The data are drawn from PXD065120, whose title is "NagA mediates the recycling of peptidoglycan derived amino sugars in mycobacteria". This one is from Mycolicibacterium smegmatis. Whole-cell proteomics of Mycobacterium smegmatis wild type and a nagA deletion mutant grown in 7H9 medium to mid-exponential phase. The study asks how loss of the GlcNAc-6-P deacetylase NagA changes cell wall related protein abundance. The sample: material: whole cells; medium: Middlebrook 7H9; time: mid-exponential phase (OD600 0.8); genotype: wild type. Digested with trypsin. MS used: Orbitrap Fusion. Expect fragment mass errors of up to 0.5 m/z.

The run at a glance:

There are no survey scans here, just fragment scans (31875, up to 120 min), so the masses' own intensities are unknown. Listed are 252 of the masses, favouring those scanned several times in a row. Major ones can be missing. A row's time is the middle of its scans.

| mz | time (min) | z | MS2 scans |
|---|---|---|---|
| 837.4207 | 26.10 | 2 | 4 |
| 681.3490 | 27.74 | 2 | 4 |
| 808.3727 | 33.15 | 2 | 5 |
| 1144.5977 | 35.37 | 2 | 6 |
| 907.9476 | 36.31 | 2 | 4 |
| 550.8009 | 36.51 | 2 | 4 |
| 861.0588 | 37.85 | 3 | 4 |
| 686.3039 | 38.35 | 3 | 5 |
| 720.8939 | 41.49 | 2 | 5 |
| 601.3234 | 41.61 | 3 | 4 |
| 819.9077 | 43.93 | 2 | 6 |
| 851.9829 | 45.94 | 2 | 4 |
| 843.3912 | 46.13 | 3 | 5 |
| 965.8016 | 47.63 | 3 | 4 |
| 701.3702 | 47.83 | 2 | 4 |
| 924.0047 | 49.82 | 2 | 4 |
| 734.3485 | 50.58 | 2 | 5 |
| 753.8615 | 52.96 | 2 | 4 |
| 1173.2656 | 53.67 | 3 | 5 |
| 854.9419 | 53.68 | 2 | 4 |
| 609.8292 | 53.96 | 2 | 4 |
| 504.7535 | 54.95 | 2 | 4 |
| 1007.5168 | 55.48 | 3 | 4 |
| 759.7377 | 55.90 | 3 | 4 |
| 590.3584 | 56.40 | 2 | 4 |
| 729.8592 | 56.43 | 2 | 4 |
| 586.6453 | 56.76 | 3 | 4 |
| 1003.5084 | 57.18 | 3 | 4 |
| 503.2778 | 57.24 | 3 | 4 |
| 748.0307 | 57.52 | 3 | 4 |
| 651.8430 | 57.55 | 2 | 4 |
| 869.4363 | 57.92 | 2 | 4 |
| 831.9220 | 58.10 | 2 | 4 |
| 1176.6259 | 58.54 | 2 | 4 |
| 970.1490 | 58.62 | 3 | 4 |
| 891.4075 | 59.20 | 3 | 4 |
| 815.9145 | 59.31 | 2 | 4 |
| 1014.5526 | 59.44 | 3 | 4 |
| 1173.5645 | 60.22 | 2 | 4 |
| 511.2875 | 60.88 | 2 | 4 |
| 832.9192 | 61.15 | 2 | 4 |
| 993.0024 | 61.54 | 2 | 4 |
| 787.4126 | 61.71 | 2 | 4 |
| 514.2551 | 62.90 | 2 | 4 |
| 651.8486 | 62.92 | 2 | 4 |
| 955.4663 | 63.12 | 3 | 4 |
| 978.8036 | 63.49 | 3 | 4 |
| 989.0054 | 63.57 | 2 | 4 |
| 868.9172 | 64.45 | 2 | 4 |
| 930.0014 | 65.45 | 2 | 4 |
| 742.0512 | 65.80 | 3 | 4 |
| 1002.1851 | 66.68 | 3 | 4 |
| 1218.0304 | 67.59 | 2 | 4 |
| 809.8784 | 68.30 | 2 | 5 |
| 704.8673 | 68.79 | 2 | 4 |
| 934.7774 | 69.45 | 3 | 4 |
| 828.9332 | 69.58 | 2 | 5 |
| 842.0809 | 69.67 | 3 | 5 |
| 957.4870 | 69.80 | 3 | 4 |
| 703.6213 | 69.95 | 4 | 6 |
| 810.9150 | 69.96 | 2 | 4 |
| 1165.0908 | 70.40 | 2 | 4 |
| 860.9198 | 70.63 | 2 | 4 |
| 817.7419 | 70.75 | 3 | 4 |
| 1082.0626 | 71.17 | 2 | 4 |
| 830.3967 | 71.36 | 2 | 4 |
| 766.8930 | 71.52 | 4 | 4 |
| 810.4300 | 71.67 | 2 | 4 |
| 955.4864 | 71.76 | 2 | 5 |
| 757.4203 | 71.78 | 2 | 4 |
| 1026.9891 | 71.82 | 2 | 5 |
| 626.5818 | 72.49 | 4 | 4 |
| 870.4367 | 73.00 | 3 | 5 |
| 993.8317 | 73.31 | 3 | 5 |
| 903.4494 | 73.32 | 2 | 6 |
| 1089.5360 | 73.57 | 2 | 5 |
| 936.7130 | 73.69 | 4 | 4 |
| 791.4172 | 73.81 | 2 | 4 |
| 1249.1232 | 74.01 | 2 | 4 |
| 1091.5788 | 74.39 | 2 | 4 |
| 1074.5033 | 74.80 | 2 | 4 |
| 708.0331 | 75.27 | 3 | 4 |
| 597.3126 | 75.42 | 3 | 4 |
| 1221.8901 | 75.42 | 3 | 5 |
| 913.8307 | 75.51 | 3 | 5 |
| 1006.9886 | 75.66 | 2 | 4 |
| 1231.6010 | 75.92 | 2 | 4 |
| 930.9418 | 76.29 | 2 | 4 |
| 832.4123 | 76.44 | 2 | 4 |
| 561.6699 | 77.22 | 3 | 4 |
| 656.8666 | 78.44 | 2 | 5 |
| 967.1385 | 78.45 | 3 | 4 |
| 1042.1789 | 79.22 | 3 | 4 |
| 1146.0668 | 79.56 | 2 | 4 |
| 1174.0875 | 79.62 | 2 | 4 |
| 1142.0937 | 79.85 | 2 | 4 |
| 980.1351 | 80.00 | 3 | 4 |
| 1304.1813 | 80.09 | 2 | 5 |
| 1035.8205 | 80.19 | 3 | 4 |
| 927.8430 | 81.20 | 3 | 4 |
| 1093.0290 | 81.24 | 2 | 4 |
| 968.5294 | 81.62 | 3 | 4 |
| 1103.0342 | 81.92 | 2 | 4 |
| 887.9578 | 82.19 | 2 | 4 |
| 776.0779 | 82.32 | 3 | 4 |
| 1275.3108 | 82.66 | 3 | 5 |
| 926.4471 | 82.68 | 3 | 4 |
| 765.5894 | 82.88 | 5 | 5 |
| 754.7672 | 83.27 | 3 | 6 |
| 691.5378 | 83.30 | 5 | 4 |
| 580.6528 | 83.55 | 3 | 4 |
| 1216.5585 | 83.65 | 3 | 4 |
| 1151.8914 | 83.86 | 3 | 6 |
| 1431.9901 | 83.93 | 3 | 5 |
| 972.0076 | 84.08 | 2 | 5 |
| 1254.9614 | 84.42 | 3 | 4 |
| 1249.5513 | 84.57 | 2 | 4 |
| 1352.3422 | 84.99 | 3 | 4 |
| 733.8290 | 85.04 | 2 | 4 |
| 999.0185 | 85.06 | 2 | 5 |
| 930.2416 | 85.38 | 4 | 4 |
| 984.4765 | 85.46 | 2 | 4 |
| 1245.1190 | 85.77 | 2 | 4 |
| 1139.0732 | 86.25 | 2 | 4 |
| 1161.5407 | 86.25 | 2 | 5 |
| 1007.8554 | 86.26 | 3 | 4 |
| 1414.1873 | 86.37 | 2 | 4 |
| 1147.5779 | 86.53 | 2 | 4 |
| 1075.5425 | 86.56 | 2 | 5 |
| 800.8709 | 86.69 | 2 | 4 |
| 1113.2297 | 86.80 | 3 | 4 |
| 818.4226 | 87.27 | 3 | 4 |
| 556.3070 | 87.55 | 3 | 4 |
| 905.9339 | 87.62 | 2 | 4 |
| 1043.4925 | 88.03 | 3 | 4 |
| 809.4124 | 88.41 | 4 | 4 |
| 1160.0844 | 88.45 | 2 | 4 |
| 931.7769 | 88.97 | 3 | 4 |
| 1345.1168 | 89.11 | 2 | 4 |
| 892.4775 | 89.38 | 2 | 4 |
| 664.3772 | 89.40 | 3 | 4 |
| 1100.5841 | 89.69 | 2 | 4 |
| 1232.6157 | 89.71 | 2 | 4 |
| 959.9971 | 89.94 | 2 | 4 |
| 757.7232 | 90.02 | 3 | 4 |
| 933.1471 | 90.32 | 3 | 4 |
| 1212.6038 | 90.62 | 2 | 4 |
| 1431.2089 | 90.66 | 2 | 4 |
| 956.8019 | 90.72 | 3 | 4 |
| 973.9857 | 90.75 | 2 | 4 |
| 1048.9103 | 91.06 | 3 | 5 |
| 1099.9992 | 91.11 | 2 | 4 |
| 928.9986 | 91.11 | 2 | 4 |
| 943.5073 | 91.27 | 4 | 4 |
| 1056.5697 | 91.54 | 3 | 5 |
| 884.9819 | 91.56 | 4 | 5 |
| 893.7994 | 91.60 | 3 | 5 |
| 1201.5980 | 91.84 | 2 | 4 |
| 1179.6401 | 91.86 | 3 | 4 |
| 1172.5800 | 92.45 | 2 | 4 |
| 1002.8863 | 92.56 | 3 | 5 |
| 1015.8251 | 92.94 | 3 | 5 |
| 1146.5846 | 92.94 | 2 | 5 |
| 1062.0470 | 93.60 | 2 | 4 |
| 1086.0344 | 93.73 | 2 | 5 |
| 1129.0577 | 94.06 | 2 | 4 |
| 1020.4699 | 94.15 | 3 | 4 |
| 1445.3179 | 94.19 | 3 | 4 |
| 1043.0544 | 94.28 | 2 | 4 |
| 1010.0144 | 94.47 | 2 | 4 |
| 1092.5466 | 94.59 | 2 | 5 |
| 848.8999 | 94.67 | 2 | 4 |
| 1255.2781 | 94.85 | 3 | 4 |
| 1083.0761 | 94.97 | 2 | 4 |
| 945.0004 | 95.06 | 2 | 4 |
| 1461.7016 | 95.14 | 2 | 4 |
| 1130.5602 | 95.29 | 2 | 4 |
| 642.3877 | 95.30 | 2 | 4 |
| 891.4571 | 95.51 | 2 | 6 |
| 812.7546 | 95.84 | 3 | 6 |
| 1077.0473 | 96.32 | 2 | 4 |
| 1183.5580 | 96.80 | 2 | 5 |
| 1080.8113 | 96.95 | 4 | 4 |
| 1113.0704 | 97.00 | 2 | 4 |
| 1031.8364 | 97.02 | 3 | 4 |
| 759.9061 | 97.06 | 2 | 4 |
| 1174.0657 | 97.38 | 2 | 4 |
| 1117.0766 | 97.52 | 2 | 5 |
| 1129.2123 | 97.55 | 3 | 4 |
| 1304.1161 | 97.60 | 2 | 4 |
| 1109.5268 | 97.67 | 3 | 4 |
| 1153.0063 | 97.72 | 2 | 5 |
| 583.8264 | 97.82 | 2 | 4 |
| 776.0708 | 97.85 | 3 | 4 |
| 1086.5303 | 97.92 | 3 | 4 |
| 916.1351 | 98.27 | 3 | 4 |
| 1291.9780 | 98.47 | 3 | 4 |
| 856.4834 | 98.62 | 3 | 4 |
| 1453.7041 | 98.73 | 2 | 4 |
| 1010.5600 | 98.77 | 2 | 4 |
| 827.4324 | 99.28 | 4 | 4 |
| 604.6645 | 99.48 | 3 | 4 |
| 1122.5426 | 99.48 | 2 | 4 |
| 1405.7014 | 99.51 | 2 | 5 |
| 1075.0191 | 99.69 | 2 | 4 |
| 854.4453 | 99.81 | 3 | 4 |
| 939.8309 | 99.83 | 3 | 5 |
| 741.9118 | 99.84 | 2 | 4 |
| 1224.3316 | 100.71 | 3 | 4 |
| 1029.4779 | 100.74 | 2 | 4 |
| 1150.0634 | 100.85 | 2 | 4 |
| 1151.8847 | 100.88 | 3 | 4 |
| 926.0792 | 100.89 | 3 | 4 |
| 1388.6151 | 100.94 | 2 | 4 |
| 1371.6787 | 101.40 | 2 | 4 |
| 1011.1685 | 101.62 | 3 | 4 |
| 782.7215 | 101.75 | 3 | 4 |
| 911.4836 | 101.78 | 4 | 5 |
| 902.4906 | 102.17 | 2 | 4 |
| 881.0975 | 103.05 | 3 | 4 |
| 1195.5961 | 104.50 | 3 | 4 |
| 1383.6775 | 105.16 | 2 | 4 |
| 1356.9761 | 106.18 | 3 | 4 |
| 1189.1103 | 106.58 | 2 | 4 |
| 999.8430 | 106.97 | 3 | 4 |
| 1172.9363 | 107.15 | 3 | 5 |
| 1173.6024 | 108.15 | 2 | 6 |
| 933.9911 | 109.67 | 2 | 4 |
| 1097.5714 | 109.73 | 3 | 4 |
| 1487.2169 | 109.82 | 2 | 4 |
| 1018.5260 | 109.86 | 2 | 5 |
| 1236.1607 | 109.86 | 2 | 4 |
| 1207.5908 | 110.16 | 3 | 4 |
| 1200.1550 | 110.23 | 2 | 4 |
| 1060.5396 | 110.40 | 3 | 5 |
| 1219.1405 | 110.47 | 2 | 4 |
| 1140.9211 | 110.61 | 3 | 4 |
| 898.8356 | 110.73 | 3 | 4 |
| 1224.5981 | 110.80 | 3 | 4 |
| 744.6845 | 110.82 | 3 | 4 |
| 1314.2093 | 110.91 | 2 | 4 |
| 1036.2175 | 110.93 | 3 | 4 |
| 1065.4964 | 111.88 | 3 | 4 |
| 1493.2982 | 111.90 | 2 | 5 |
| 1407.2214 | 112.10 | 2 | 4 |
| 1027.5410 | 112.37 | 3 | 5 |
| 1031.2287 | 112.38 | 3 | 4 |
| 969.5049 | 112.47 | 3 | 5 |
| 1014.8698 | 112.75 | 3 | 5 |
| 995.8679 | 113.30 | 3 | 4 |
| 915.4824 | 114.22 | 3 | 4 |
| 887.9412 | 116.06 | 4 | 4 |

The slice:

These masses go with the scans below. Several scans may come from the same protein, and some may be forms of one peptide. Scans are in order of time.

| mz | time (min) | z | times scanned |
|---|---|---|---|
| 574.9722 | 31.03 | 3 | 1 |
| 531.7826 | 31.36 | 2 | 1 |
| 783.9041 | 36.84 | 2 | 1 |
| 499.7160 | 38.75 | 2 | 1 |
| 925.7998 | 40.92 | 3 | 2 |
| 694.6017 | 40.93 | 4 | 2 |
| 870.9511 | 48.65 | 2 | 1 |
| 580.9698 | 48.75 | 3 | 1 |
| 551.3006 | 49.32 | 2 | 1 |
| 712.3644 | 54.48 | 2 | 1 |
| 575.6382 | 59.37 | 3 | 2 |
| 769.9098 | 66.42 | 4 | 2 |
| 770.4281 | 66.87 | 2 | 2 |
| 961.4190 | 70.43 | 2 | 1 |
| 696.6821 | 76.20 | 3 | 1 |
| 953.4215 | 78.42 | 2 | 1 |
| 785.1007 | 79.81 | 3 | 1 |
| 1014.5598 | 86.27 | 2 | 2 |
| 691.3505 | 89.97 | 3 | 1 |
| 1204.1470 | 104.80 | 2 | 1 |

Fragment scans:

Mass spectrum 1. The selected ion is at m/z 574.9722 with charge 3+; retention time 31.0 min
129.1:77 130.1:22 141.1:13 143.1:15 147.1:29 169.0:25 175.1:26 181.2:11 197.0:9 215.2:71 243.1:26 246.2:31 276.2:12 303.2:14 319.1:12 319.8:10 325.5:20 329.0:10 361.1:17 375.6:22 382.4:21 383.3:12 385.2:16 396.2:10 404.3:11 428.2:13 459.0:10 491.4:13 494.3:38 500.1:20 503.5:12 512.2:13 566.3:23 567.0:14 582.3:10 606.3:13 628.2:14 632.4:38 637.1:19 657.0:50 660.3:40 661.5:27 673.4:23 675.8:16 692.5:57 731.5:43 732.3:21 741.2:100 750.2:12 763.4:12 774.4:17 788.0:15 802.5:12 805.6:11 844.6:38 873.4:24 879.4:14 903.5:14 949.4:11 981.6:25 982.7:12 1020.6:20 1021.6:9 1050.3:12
Peak assignments:
mz,ion
175.1,y1
215.2,a2
303.2,y2
404.3,y3
491.4,y8++
494.3,y13+++ or b5-H2O
503.5,y4
512.2,b5
606.3,y10++
632.4,y5
657.0,y11++
660.3,b12++
692.5,y12++
731.5,y6
741.2,y13++
805.6,y14++
844.6,y7
879.4,b8
981.6,y8
982.7,y8 iso1
Top hit: IEPATDDHLVEVTKR - 99%

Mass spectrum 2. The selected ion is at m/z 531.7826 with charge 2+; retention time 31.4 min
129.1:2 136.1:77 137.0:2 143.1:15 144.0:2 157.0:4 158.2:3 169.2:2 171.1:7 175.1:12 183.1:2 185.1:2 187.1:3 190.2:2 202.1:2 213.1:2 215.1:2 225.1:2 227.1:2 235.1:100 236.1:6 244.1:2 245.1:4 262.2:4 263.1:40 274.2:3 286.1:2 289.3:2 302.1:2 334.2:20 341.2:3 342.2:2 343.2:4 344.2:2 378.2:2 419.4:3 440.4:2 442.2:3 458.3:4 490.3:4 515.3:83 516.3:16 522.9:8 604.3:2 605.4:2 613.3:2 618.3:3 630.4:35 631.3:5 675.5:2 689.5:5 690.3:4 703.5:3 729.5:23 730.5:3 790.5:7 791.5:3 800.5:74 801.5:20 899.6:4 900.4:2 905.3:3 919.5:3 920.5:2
Peak assignments:
mz,ion
175.1,y1
235.1,a2
262.2,y2
263.1,b2
334.2,b3
343.2,y3-H2O
458.3,y4
515.3,y5
516.3,y5 iso1
522.9,parent-H2O++
630.4,y6
631.3,y6 iso1
729.5,y7
730.5,y7 iso1
800.5,y8
899.6,y9
Top hit: YVAVDGPVSR - 99%

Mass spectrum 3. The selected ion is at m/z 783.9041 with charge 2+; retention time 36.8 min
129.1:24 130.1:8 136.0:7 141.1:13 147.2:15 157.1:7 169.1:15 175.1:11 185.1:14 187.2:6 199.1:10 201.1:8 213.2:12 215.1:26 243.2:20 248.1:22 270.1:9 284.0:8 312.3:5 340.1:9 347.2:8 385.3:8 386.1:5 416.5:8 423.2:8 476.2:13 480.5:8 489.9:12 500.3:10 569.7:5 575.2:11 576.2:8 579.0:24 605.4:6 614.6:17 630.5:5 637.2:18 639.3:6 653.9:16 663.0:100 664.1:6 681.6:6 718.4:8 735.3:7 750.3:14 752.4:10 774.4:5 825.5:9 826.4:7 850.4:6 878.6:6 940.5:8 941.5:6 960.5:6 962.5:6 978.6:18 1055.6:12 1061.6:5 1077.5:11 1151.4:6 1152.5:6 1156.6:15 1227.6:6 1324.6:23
Compared with scan 1, the neutral mass is about 156.10 Da lighter. Shifted by that mass: that scan's y2 to 147.2 (y1 here), y3 to 248.1 (y2 here), y4 to 347.2 (y3 here), y5 to 476.2 (y4 here), y6 to 575.2 (y5 here).
Peak assignments:
mz,ion
129.1,y1-H2O
147.2,y1
215.1,a2
243.2,b2
248.1,y2
312.3,a3
340.1,b3
347.2,y3
476.2,y4
575.2,y5
579.0,y10++
605.4,y11-H2O++
614.6,y11++
653.9,y12-H2O++
663.0,y12++
718.4,y13-H2O++
825.5,y7
940.5,y8
941.5,y8 iso1
1055.6,y9
1156.6,y10
1227.6,y11
1324.6,y12
Top hit: IEPATDDHLVEVTK - 99%

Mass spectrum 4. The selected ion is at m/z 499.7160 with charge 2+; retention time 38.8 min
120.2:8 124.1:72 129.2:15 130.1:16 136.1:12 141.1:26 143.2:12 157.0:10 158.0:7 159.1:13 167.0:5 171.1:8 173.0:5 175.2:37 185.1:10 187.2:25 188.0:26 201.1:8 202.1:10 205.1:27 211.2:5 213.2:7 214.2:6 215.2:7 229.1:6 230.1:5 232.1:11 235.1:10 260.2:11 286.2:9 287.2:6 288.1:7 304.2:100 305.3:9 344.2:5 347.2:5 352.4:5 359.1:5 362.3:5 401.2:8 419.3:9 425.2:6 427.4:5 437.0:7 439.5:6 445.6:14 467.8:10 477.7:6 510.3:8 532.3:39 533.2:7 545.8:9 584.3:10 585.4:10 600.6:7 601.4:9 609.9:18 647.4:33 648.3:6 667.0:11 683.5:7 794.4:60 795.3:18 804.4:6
Peak assignments:
mz,ion
120.2,Imm-F
175.2,y1
187.2,b2-H2O
205.1,b2
286.2,y2-H2O
304.2,y2
401.2,y3-H2O
419.3,y3
532.3,y4
533.2,y4 iso1
647.4,y5
648.3,y5 iso1
794.4,y6
795.3,y6 iso1
Top hit: GM(ox)FDLDER - 99%

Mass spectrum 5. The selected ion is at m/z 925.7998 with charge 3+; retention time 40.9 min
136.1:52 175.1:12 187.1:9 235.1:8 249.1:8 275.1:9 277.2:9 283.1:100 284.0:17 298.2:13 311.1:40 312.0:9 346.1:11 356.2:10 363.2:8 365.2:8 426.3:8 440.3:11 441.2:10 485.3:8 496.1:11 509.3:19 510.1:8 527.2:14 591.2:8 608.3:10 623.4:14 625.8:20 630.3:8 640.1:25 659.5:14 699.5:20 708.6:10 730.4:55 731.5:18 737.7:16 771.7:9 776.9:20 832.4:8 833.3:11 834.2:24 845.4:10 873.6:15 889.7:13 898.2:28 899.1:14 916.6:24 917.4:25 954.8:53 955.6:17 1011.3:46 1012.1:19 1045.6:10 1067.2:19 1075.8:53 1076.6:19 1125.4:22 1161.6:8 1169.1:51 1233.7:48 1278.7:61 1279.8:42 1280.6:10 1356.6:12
Peak assignments:
mz,ion
136.1,Imm-Y
175.1,y1
283.1,a2
311.1,b2
440.3,b3
509.3,b4-H2O
510.1,b4-H2O iso1
527.2,b4
591.2,y12++
608.3,b5-H2O
640.1,y13++
659.5,y7
708.6,y14++
730.4,y8
731.5,y8 iso1
776.9,y15++
845.4,y9
898.2,y17++
916.6,y10
954.8,y18++
1011.3,y19++
1075.8,y20++
1125.4,y21++
1169.1,y22++
1278.7,y13
1279.8,y13 iso1
Top hit: YFESVEIIELHHPHKADAPSGTAAR - 99%

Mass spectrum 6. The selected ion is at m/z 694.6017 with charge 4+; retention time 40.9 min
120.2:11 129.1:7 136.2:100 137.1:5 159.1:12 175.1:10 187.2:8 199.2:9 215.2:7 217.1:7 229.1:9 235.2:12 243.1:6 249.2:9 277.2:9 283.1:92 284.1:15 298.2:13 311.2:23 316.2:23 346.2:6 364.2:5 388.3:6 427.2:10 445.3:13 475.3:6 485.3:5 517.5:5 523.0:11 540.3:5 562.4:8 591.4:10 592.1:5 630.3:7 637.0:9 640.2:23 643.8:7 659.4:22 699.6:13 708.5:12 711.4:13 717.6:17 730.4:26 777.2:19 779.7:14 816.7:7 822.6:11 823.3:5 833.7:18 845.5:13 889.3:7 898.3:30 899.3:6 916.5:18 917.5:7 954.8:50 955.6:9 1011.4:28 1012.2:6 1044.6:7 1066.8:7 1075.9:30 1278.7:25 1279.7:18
The same neutral mass as scan 5, at another charge and at about the same time. Shared peaks include that scan's y13, y13++, y14++, y15++, y17++, y18++, y19++ and y20++.
Peak assignments:
mz,ion
120.2,Imm-F
136.2,Imm-Y
159.1,y3++
175.1,y1
283.1,a2
311.2,b2
427.2,y13+++
475.3,y5
523.0,y11++
562.4,y6
591.4,y12++
637.0,y18+++
640.2,y13++
659.4,y7
699.6,y14-H2O++
708.5,y14++
717.6,y20+++
730.4,y8
777.2,y15++
779.7,y22+++
822.6,y23+++
833.7,y16++
845.5,y9
898.3,y17++
916.5,y10
917.5,y10 iso1
954.8,y18++
1011.4,y19++
1044.6,y11
1066.8,y20-H2O++
1075.9,y20++
1278.7,y13
1279.7,y13 iso1
Top hit: YFESVEIIELHHPHKADAPSGTAAR - 99%

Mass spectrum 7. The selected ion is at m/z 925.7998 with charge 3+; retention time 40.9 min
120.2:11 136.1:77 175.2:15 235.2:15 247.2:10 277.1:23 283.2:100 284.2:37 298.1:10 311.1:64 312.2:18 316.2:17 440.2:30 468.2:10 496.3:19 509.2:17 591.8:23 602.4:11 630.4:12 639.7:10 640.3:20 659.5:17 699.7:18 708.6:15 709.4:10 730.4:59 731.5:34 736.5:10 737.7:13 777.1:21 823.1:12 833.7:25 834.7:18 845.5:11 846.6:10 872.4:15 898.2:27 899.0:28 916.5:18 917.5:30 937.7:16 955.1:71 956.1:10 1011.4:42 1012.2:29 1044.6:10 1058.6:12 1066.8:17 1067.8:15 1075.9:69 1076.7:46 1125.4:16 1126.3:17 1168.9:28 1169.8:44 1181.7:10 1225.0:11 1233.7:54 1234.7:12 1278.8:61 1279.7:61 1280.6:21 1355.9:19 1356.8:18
Same precursor as scan 5 and at about the same time. Shared peaks include that scan's y13++, y14++, y15++, y17++, y19++, y20++, y21++ and y22++.
Peak assignments:
mz,ion
120.2,Imm-F
136.1,Imm-Y
175.2,y1
283.2,a2
311.1,b2
440.2,b3
509.2,b4-H2O
591.8,y12++
640.3,y13++
659.5,y7
708.6,y14++
730.4,y8
731.5,y8 iso1
777.1,y15++
833.7,y16++
845.5,y9
898.2,y17++
916.5,y10
1011.4,y19++
1044.6,y11
1066.8,y20-H2O++
1075.9,y20++
1125.4,y21++
1168.9,y22++
1181.7,y12
1278.8,y13
1279.7,y13 iso1
Top hit: YFESVEIIELHHPHKADAPSGTAAR - 99%

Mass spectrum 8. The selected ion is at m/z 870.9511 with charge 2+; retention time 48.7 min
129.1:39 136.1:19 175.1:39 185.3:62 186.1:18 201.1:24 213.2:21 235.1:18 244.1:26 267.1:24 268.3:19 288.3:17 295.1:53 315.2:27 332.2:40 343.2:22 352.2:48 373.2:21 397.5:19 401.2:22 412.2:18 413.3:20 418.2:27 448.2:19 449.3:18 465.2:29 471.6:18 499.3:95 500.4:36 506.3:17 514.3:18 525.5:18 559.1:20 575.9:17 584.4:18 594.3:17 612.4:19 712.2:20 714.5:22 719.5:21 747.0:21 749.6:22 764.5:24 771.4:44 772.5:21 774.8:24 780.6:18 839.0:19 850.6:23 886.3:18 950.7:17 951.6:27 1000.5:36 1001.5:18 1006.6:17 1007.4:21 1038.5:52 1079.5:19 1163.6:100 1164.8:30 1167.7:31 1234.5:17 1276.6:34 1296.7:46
Peak assignments:
mz,ion
175.1,y1
185.3,b2
288.3,y2
332.2,b3
499.3,y4
500.4,y4 iso1
584.4,y10++
594.3,y5-H2O
612.4,y5
749.6,y6
850.6,y7
951.6,y8
1038.5,y9
1167.7,y10
1296.7,y11
Top hit: IAM(ox)IEESTTHLPNLR - 99%

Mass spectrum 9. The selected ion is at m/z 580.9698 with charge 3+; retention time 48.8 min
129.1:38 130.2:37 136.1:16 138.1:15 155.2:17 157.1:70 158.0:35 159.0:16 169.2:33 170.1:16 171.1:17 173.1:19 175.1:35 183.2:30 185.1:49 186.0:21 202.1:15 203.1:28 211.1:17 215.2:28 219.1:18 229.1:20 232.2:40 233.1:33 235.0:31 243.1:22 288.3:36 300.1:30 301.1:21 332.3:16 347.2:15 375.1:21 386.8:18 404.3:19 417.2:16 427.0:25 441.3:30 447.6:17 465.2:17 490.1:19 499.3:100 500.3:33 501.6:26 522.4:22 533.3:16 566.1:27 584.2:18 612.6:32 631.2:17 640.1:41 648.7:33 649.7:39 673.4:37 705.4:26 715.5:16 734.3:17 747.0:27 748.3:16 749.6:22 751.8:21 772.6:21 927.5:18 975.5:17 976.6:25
The same neutral mass as scan 8, in a different charge state and at about the same time. The peaks in common include that scan's b2, b3, y1, y2, y4, y5, y6 and y10++.
Peak assignments:
mz,ion
157.1,a2 or y1-H2O
175.1,y1
185.1,b2
288.3,y2
332.3,b3
347.2,y9+++
386.8,b7-H2O++
499.3,y4
500.3,y4 iso1
584.2,y10++
612.6,y5
648.7,y11++
705.4,y12++
749.6,y6
Top hit: IAM(ox)IEESTTHLPNLR - 99%

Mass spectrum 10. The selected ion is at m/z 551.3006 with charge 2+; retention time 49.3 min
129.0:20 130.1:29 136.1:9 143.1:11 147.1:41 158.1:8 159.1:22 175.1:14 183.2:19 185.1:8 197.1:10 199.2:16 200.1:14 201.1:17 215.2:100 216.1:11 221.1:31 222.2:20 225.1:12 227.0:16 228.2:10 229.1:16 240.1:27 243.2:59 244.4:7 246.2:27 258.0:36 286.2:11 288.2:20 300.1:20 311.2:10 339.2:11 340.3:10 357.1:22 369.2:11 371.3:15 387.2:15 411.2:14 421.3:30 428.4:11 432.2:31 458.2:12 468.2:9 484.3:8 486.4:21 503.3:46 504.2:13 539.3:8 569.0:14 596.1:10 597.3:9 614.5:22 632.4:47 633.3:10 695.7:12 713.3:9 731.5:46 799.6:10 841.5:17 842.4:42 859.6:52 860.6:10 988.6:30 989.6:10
Peak assignments:
mz,ion
129.0,y1-H2O
130.1,y1-NH3
147.1,y1
159.1,Imm-W
215.2,a2
225.1,b2-H2O
243.2,b2
246.2,y2
371.3,b3
432.2,y3
503.3,y4
504.2,y4 iso1
632.4,y5
633.3,y5 iso1
731.5,y6
841.5,y7-H2O
842.4,y7-NH3
859.6,y7
860.6,y7 iso1
988.6,y8
989.6,y8 iso1
Top hit: IEQVEAWVK - 99%

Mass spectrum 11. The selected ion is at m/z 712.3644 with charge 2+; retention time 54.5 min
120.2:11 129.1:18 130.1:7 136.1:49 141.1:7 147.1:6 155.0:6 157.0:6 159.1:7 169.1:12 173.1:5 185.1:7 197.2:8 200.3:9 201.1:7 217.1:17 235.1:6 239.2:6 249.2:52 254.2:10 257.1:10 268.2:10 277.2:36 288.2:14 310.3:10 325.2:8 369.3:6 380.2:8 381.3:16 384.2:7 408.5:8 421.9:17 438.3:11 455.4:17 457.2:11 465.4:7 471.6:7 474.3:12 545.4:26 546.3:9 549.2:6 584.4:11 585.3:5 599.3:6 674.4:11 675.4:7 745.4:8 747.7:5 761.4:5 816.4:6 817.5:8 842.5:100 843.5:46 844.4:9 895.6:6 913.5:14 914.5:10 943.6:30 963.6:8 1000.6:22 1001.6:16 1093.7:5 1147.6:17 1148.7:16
Peak assignments:
mz,ion
120.2,Imm-F
136.1,Imm-Y
249.2,a2
277.2,b2
421.9,y8++
457.2,y4-NH3 or y9++
474.3,y4
545.4,y5
546.3,y5 iso1
674.4,y6
745.4,y7
842.5,y8
843.5,y8 iso1
895.6,y9-H2O
913.5,y9
914.5,y9 iso1
1000.6,y10
1001.6,y10 iso1
1147.6,y11
Top hit: LYFSAPAEAPTTR - 99%

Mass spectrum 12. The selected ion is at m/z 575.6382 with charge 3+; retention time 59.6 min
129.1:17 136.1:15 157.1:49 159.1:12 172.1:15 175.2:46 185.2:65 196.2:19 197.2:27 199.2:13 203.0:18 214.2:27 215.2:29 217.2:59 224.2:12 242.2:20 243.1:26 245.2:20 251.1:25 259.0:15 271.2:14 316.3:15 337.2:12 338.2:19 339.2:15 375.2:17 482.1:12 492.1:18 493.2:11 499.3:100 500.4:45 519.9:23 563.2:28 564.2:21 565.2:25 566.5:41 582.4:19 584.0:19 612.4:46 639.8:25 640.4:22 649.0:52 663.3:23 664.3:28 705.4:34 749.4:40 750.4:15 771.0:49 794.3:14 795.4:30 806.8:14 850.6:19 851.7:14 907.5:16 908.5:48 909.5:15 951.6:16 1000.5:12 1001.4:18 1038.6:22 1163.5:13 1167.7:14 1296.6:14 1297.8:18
Against scan 9, the neutral mass is about 15.99 Da lighter. The peaks in common include scan 9's b2, y1, y4, y5, y6, y11++ and y12++. Moved by the same mass: that scan's b3 to 316.3.
Peak assignments:
mz,ion
157.1,a2 or y1-H2O
175.2,y1
185.2,b2
316.3,b3
375.2,y6++
499.3,y4
500.4,y4 iso1
519.9,y9++
612.4,y5
649.0,y11++
705.4,y12++
749.4,y6
750.4,y6 iso1
771.0,y13++
806.8,y14++
850.6,y7
951.6,y8
1038.6,y9
1167.7,y10
1296.6,y11
Top hit: IAMIEESTTHLPNLR - 99%

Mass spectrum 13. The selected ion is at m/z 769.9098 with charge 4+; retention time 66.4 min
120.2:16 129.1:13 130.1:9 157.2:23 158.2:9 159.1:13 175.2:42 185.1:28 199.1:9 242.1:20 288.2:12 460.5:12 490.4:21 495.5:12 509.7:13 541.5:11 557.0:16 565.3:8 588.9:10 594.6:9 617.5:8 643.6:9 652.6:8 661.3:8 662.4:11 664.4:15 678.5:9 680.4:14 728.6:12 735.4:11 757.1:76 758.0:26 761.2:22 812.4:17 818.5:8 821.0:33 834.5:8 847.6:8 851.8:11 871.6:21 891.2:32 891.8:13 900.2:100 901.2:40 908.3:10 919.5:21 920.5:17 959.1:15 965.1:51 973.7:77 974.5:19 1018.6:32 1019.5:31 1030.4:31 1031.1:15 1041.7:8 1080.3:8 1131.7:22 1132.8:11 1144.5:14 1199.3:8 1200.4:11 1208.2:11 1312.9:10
Peak assignments:
mz,ion
120.2,Imm-F
157.2,a2 or y1-H2O
175.2,y1
185.1,b2
242.1,b3
460.5,b9++
490.4,y4
557.0,y9++
662.4,b7
728.6,y12++
757.1,y13++
821.0,y14++
871.6,y15++
891.2,y16-H2O++
900.2,y16++
908.3,y24+++
919.5,b9
965.1,y26+++
973.7,y17++
1018.6,b10
1030.4,y18++
1131.7,b11
1132.8,b11 iso1
1144.5,y20++
1199.3,y21-H2O++
1208.2,y21++
Top hit: LAGLVAHQEVLFGTQGETLTIRHDSLDR - 99%

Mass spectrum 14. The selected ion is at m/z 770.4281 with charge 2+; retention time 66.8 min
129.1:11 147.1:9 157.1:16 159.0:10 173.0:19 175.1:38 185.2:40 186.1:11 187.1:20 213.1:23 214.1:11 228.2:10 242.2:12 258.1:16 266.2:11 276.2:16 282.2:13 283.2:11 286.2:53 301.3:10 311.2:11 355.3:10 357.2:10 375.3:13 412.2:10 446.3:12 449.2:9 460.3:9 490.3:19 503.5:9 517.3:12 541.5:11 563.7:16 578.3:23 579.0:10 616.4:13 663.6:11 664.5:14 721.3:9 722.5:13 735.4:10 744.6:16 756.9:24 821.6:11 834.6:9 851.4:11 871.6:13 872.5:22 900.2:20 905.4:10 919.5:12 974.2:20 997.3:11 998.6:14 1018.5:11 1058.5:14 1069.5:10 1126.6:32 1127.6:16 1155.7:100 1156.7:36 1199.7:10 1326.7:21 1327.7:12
Peak assignments:
mz,ion
157.1,y1-H2O
175.1,y1
187.1,b2
276.2,y2
286.2,b3
357.2,a4
446.3,y4
517.3,y5
616.4,y6
744.6,y7
872.5,y8
1058.5,y10
1155.7,y11
1156.7,y11 iso1
Top hit: ADVVPSVQQVAGITR - 99%

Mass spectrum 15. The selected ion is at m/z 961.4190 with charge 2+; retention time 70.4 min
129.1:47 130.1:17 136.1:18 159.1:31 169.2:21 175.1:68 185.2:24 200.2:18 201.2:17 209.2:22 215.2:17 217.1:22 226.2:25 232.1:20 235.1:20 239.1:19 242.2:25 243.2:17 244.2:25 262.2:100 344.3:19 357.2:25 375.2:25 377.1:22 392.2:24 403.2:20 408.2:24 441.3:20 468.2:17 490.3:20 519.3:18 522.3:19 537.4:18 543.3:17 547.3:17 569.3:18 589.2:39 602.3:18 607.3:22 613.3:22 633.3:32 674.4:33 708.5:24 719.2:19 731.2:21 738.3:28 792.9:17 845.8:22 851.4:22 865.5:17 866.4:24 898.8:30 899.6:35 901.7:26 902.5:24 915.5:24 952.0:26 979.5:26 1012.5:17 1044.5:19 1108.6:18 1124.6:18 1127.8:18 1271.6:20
Peak assignments:
mz,ion
129.1,y1-H2O
136.1,Imm-Y
159.1,b2
232.1,a3
242.2,b3-H2O
357.2,b4-H2O
375.2,b4
408.2,y3
490.3,y8++
519.3,y4-NH3
522.3,b5
589.2,y5-H2O
607.3,y5
633.3,b6-H2O
738.3,y6
866.4,y7
979.5,y8
1108.6,y9
1271.6,y10
Top hit: TGTDFEYELQMAQM(ox)NK - 95%

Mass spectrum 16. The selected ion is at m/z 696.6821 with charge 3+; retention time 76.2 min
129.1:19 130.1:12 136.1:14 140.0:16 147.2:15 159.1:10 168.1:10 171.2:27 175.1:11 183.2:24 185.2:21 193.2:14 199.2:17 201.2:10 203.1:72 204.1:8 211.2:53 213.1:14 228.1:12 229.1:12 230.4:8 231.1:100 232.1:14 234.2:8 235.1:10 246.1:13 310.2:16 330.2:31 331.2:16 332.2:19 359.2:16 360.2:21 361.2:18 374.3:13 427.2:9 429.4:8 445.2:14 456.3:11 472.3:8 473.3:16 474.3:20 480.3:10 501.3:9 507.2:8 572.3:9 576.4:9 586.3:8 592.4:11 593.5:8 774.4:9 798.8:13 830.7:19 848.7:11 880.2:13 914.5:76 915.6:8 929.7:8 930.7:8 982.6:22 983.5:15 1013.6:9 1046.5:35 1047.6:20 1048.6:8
Peak assignments:
mz,ion
129.1,y1-H2O
147.2,y1
203.1,a2
213.1,b2-H2O
231.1,b2
330.2,b3
374.3,y3
429.4,b4
592.4,y10++
774.4,y13++
830.7,y14++
880.2,y15++
914.5,b16++
929.7,y16++
1046.5,y9
1047.6,y9 iso1
Top hit: TEVVIDFTHPDVVM(ox)DNLK - 99%

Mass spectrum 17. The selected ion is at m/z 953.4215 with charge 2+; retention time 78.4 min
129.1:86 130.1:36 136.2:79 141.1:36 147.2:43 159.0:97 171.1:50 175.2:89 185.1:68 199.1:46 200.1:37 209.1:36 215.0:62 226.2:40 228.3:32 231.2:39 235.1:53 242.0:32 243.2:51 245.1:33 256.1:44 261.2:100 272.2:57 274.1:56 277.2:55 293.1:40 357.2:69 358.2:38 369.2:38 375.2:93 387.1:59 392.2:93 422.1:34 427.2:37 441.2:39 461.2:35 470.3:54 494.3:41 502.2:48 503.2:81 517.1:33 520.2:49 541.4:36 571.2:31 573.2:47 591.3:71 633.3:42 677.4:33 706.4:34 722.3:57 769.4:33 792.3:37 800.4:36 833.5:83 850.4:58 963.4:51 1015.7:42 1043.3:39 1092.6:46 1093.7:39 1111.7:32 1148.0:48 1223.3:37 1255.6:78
Compared with scan 15, the neutral mass is about 15.99 Da lighter. Shared peaks include scan 15's b2 and b4. Moved by the same mass: scan 15's y3 to 392.2, y5 to 591.3, y6 to 722.3, y7 to 850.4, y8 to 963.4.
Peak assignments:
mz,ion
129.1,y1-H2O
136.2,Imm-Y
141.1,b2-H2O
147.2,y1
159.0,b2
243.2,y2-H2O
261.2,y2
375.2,b4
392.2,y3
520.2,y4
591.3,y5
633.3,b6-H2O
722.3,y6
850.4,y7
963.4,y8
1092.6,y9
1093.7,y9 iso1
1255.6,y10
Top hit: TGTDFEYELQMAQMNK - 99%

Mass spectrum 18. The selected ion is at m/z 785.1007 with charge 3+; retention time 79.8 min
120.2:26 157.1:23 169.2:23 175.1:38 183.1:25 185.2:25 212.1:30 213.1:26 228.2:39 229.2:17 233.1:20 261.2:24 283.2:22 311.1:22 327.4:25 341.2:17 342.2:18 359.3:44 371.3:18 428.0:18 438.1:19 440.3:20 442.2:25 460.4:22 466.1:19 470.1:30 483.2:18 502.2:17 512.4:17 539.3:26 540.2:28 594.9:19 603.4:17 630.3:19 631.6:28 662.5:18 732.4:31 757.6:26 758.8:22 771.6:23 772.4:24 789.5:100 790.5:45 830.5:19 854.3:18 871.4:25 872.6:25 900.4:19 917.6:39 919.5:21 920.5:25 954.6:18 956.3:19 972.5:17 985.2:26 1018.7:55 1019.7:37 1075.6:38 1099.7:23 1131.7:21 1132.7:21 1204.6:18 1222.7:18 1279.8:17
Against scan 13, this peptide measures about 723.33 Da lighter. Recurring here: that scan's b2, b7, b9, b9++, b11 and y1.
Peak assignments:
mz,ion
120.2,Imm-F
157.1,a2 or y1-H2O
175.1,y1
185.2,b2
371.3,y3-H2O
460.4,b9++
603.4,y5
662.5,b7
732.4,y6
772.4,y7-NH3 or b8-H2O
789.5,y7
917.6,y8
919.5,b9
1018.7,b10 or y9
1075.6,y10
1131.7,b11
1222.7,y11
Top hit: LAGLVAHQEVLFGTQGETLTIR - 98%

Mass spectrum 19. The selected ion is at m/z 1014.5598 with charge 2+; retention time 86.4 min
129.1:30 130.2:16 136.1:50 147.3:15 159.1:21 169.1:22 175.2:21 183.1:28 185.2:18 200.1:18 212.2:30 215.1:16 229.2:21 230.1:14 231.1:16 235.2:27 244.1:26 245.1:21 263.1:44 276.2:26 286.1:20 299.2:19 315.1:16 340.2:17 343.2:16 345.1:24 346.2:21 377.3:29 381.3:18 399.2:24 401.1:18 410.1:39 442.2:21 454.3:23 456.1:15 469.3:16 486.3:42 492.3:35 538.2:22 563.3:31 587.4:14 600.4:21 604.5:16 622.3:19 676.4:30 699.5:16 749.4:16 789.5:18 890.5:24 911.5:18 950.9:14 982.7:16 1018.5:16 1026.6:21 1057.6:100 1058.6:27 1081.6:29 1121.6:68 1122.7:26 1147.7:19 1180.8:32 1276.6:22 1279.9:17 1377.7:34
Peak assignments:
mz,ion
129.1,y1-H2O
147.3,y1
159.1,b2
212.2,b3-H2O
340.2,b4-H2O
469.3,y4-NH3
486.3,y4
600.4,y5
699.5,y6
749.4,b7
911.5,y8
982.7,y9
1081.6,y10
1180.8,y11
1279.9,y12
Top hit: ASAQFDEVVVAVLVNPNKK - 99%

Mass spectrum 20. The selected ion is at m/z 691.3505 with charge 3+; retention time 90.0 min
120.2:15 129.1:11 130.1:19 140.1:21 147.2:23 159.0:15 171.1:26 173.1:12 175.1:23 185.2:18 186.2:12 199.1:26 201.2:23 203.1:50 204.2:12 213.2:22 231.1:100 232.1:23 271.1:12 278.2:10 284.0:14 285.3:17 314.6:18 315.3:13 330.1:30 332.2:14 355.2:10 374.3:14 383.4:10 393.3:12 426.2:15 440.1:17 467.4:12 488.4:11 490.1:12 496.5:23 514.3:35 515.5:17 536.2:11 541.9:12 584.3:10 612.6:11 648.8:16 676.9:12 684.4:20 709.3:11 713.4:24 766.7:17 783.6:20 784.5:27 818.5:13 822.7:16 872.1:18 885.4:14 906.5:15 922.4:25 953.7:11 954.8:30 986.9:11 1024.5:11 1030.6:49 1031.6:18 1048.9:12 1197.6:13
Compared with scan 16, the neutral mass is about 15.99 Da lighter. Shared peaks include that scan's b2, b3, y1 and y3. Moved by the same mass, divided by the ion's charge: that scan's y9 to 1030.6, y10++ to 584.3, y14++ to 822.7, y15++ to 872.1.
Peak assignments:
mz,ion
120.2,Imm-F
129.1,y1-H2O
130.1,y1-NH3
147.2,y1
203.1,a2
231.1,b2
330.1,b3
374.3,y3
467.4,y8++
514.3,a5
584.3,y10++
783.6,b14-H2O++
818.5,y7
822.7,y14++
872.1,y15++
1030.6,y9
1031.6,y9 iso1
Top hit: TEVVIDFTHPDVVMDNLK - 99%

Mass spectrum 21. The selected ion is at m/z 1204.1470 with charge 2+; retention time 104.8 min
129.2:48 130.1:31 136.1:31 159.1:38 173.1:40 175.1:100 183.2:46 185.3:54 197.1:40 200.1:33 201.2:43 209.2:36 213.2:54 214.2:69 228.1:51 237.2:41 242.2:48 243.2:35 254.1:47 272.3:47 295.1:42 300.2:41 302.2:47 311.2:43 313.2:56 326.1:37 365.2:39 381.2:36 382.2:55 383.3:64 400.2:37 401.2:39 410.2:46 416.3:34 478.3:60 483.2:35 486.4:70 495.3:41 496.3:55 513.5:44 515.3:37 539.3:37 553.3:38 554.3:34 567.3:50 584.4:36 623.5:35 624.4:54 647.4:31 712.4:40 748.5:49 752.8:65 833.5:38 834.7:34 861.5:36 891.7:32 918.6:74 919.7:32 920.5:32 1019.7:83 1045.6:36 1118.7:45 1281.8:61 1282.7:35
Peak assignments:
mz,ion
136.1,Imm-Y
175.1,y1
214.2,a2
242.2,b2
313.2,b3
382.2,b4-H2O
383.3,b4-NH3
400.2,b4
486.4,y4
495.3,b5-H2O
496.3,b5-NH3
513.5,b5
584.4,b6
624.4,b7-NH3
861.5,y7
918.6,y8
919.7,y8 iso1
1019.7,y9
1118.7,y10
1281.8,y11
1282.7,y11 iso1
Top hit: QLASLAGVVSAEYVTGPYDVVLR - 99%

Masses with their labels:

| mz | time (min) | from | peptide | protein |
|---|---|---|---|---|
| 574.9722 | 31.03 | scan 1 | IEPATDDHLVEVTKR | Pyridoxamine 5'-phosphate oxidase-related, FMN-binding protein (I7FL29) |
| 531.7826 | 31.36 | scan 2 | YVAVDGPVSR | Pyridoxamine 5'-phosphate oxidase-related, FMN-binding protein (I7FL29) |
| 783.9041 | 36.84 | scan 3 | IEPATDDHLVEVTK | Pyridoxamine 5'-phosphate oxidase-related, FMN-binding protein (I7FL29) |
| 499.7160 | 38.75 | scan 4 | GM(ox)FDLDER | coaD |
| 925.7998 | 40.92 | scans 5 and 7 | YFESVEIIELHHPHKADAPSGTAAR | dapB |
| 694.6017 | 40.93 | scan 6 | YFESVEIIELHHPHKADAPSGTAAR | dapB |
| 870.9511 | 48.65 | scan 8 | IAM(ox)IEESTTHLPNLR | coaD |
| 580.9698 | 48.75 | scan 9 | IAM(ox)IEESTTHLPNLR | coaD |
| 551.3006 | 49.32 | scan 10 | IEQVEAWVK | dapB |
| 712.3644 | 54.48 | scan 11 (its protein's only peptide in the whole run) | LYFSAPAEAPTTR | Fe-S metabolism associated SufE (I7F9I1) (rests on one peptide) |
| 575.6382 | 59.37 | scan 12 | IAMIEESTTHLPNLR | coaD |
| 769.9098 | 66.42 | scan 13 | LAGLVAHQEVLFGTQGETLTIRHDSLDR | dapB |
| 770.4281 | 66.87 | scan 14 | ADVVPSVQQVAGITR | Transcriptional regulatory protein, AsnC family protein (A0QUZ9) |
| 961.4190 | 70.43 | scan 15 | TGTDFEYELQMAQM(ox)NK | coaD |
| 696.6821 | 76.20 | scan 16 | TEVVIDFTHPDVVM(ox)DNLK | dapB |
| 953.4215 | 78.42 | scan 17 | TGTDFEYELQMAQMNK | coaD |
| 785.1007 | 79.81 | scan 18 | LAGLVAHQEVLFGTQGETLTIR | dapB |
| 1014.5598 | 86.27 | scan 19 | ASAQFDEVVVAVLVNPNKK | coaD |
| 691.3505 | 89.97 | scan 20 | TEVVIDFTHPDVVMDNLK | dapB |
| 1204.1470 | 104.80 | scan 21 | QLASLAGVVSAEYVTGPYDVVLR | Transcriptional regulatory protein, AsnC family protein (A0QUZ9) |

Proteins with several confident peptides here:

- Scans 1, 2 and 3: 3 peptides of Pyridoxamine 5'-phosphate oxidase-related, FMN-binding protein (MSMEI_5565, I7FL29). These scans cover residues 78-102 of its 141 residues.
- Scans 4, 8, 9, 12, 15, 17 and 19: 4 peptides of Phosphopantetheine adenylyltransferase (coaD, A0QV16). These scans cover residues 24-65 and 91-106 of its 158 residues.
- Scans 5, 6, 7, 10, 13, 16, 18 and 20: 5 peptides of 4-hydroxy-tetrahydrodipicolinate reductase (dapB, A0QVR3). These scans cover residues 46-63, 84-92, 122-146 and 187-214 of its 245 residues.
- Scans 14 and 21: 2 peptides of Transcriptional regulatory protein, AsnC family protein (MSMEG_2397, A0QUZ9). These scans cover residues 21-43 and 54-68 of its 78 residues.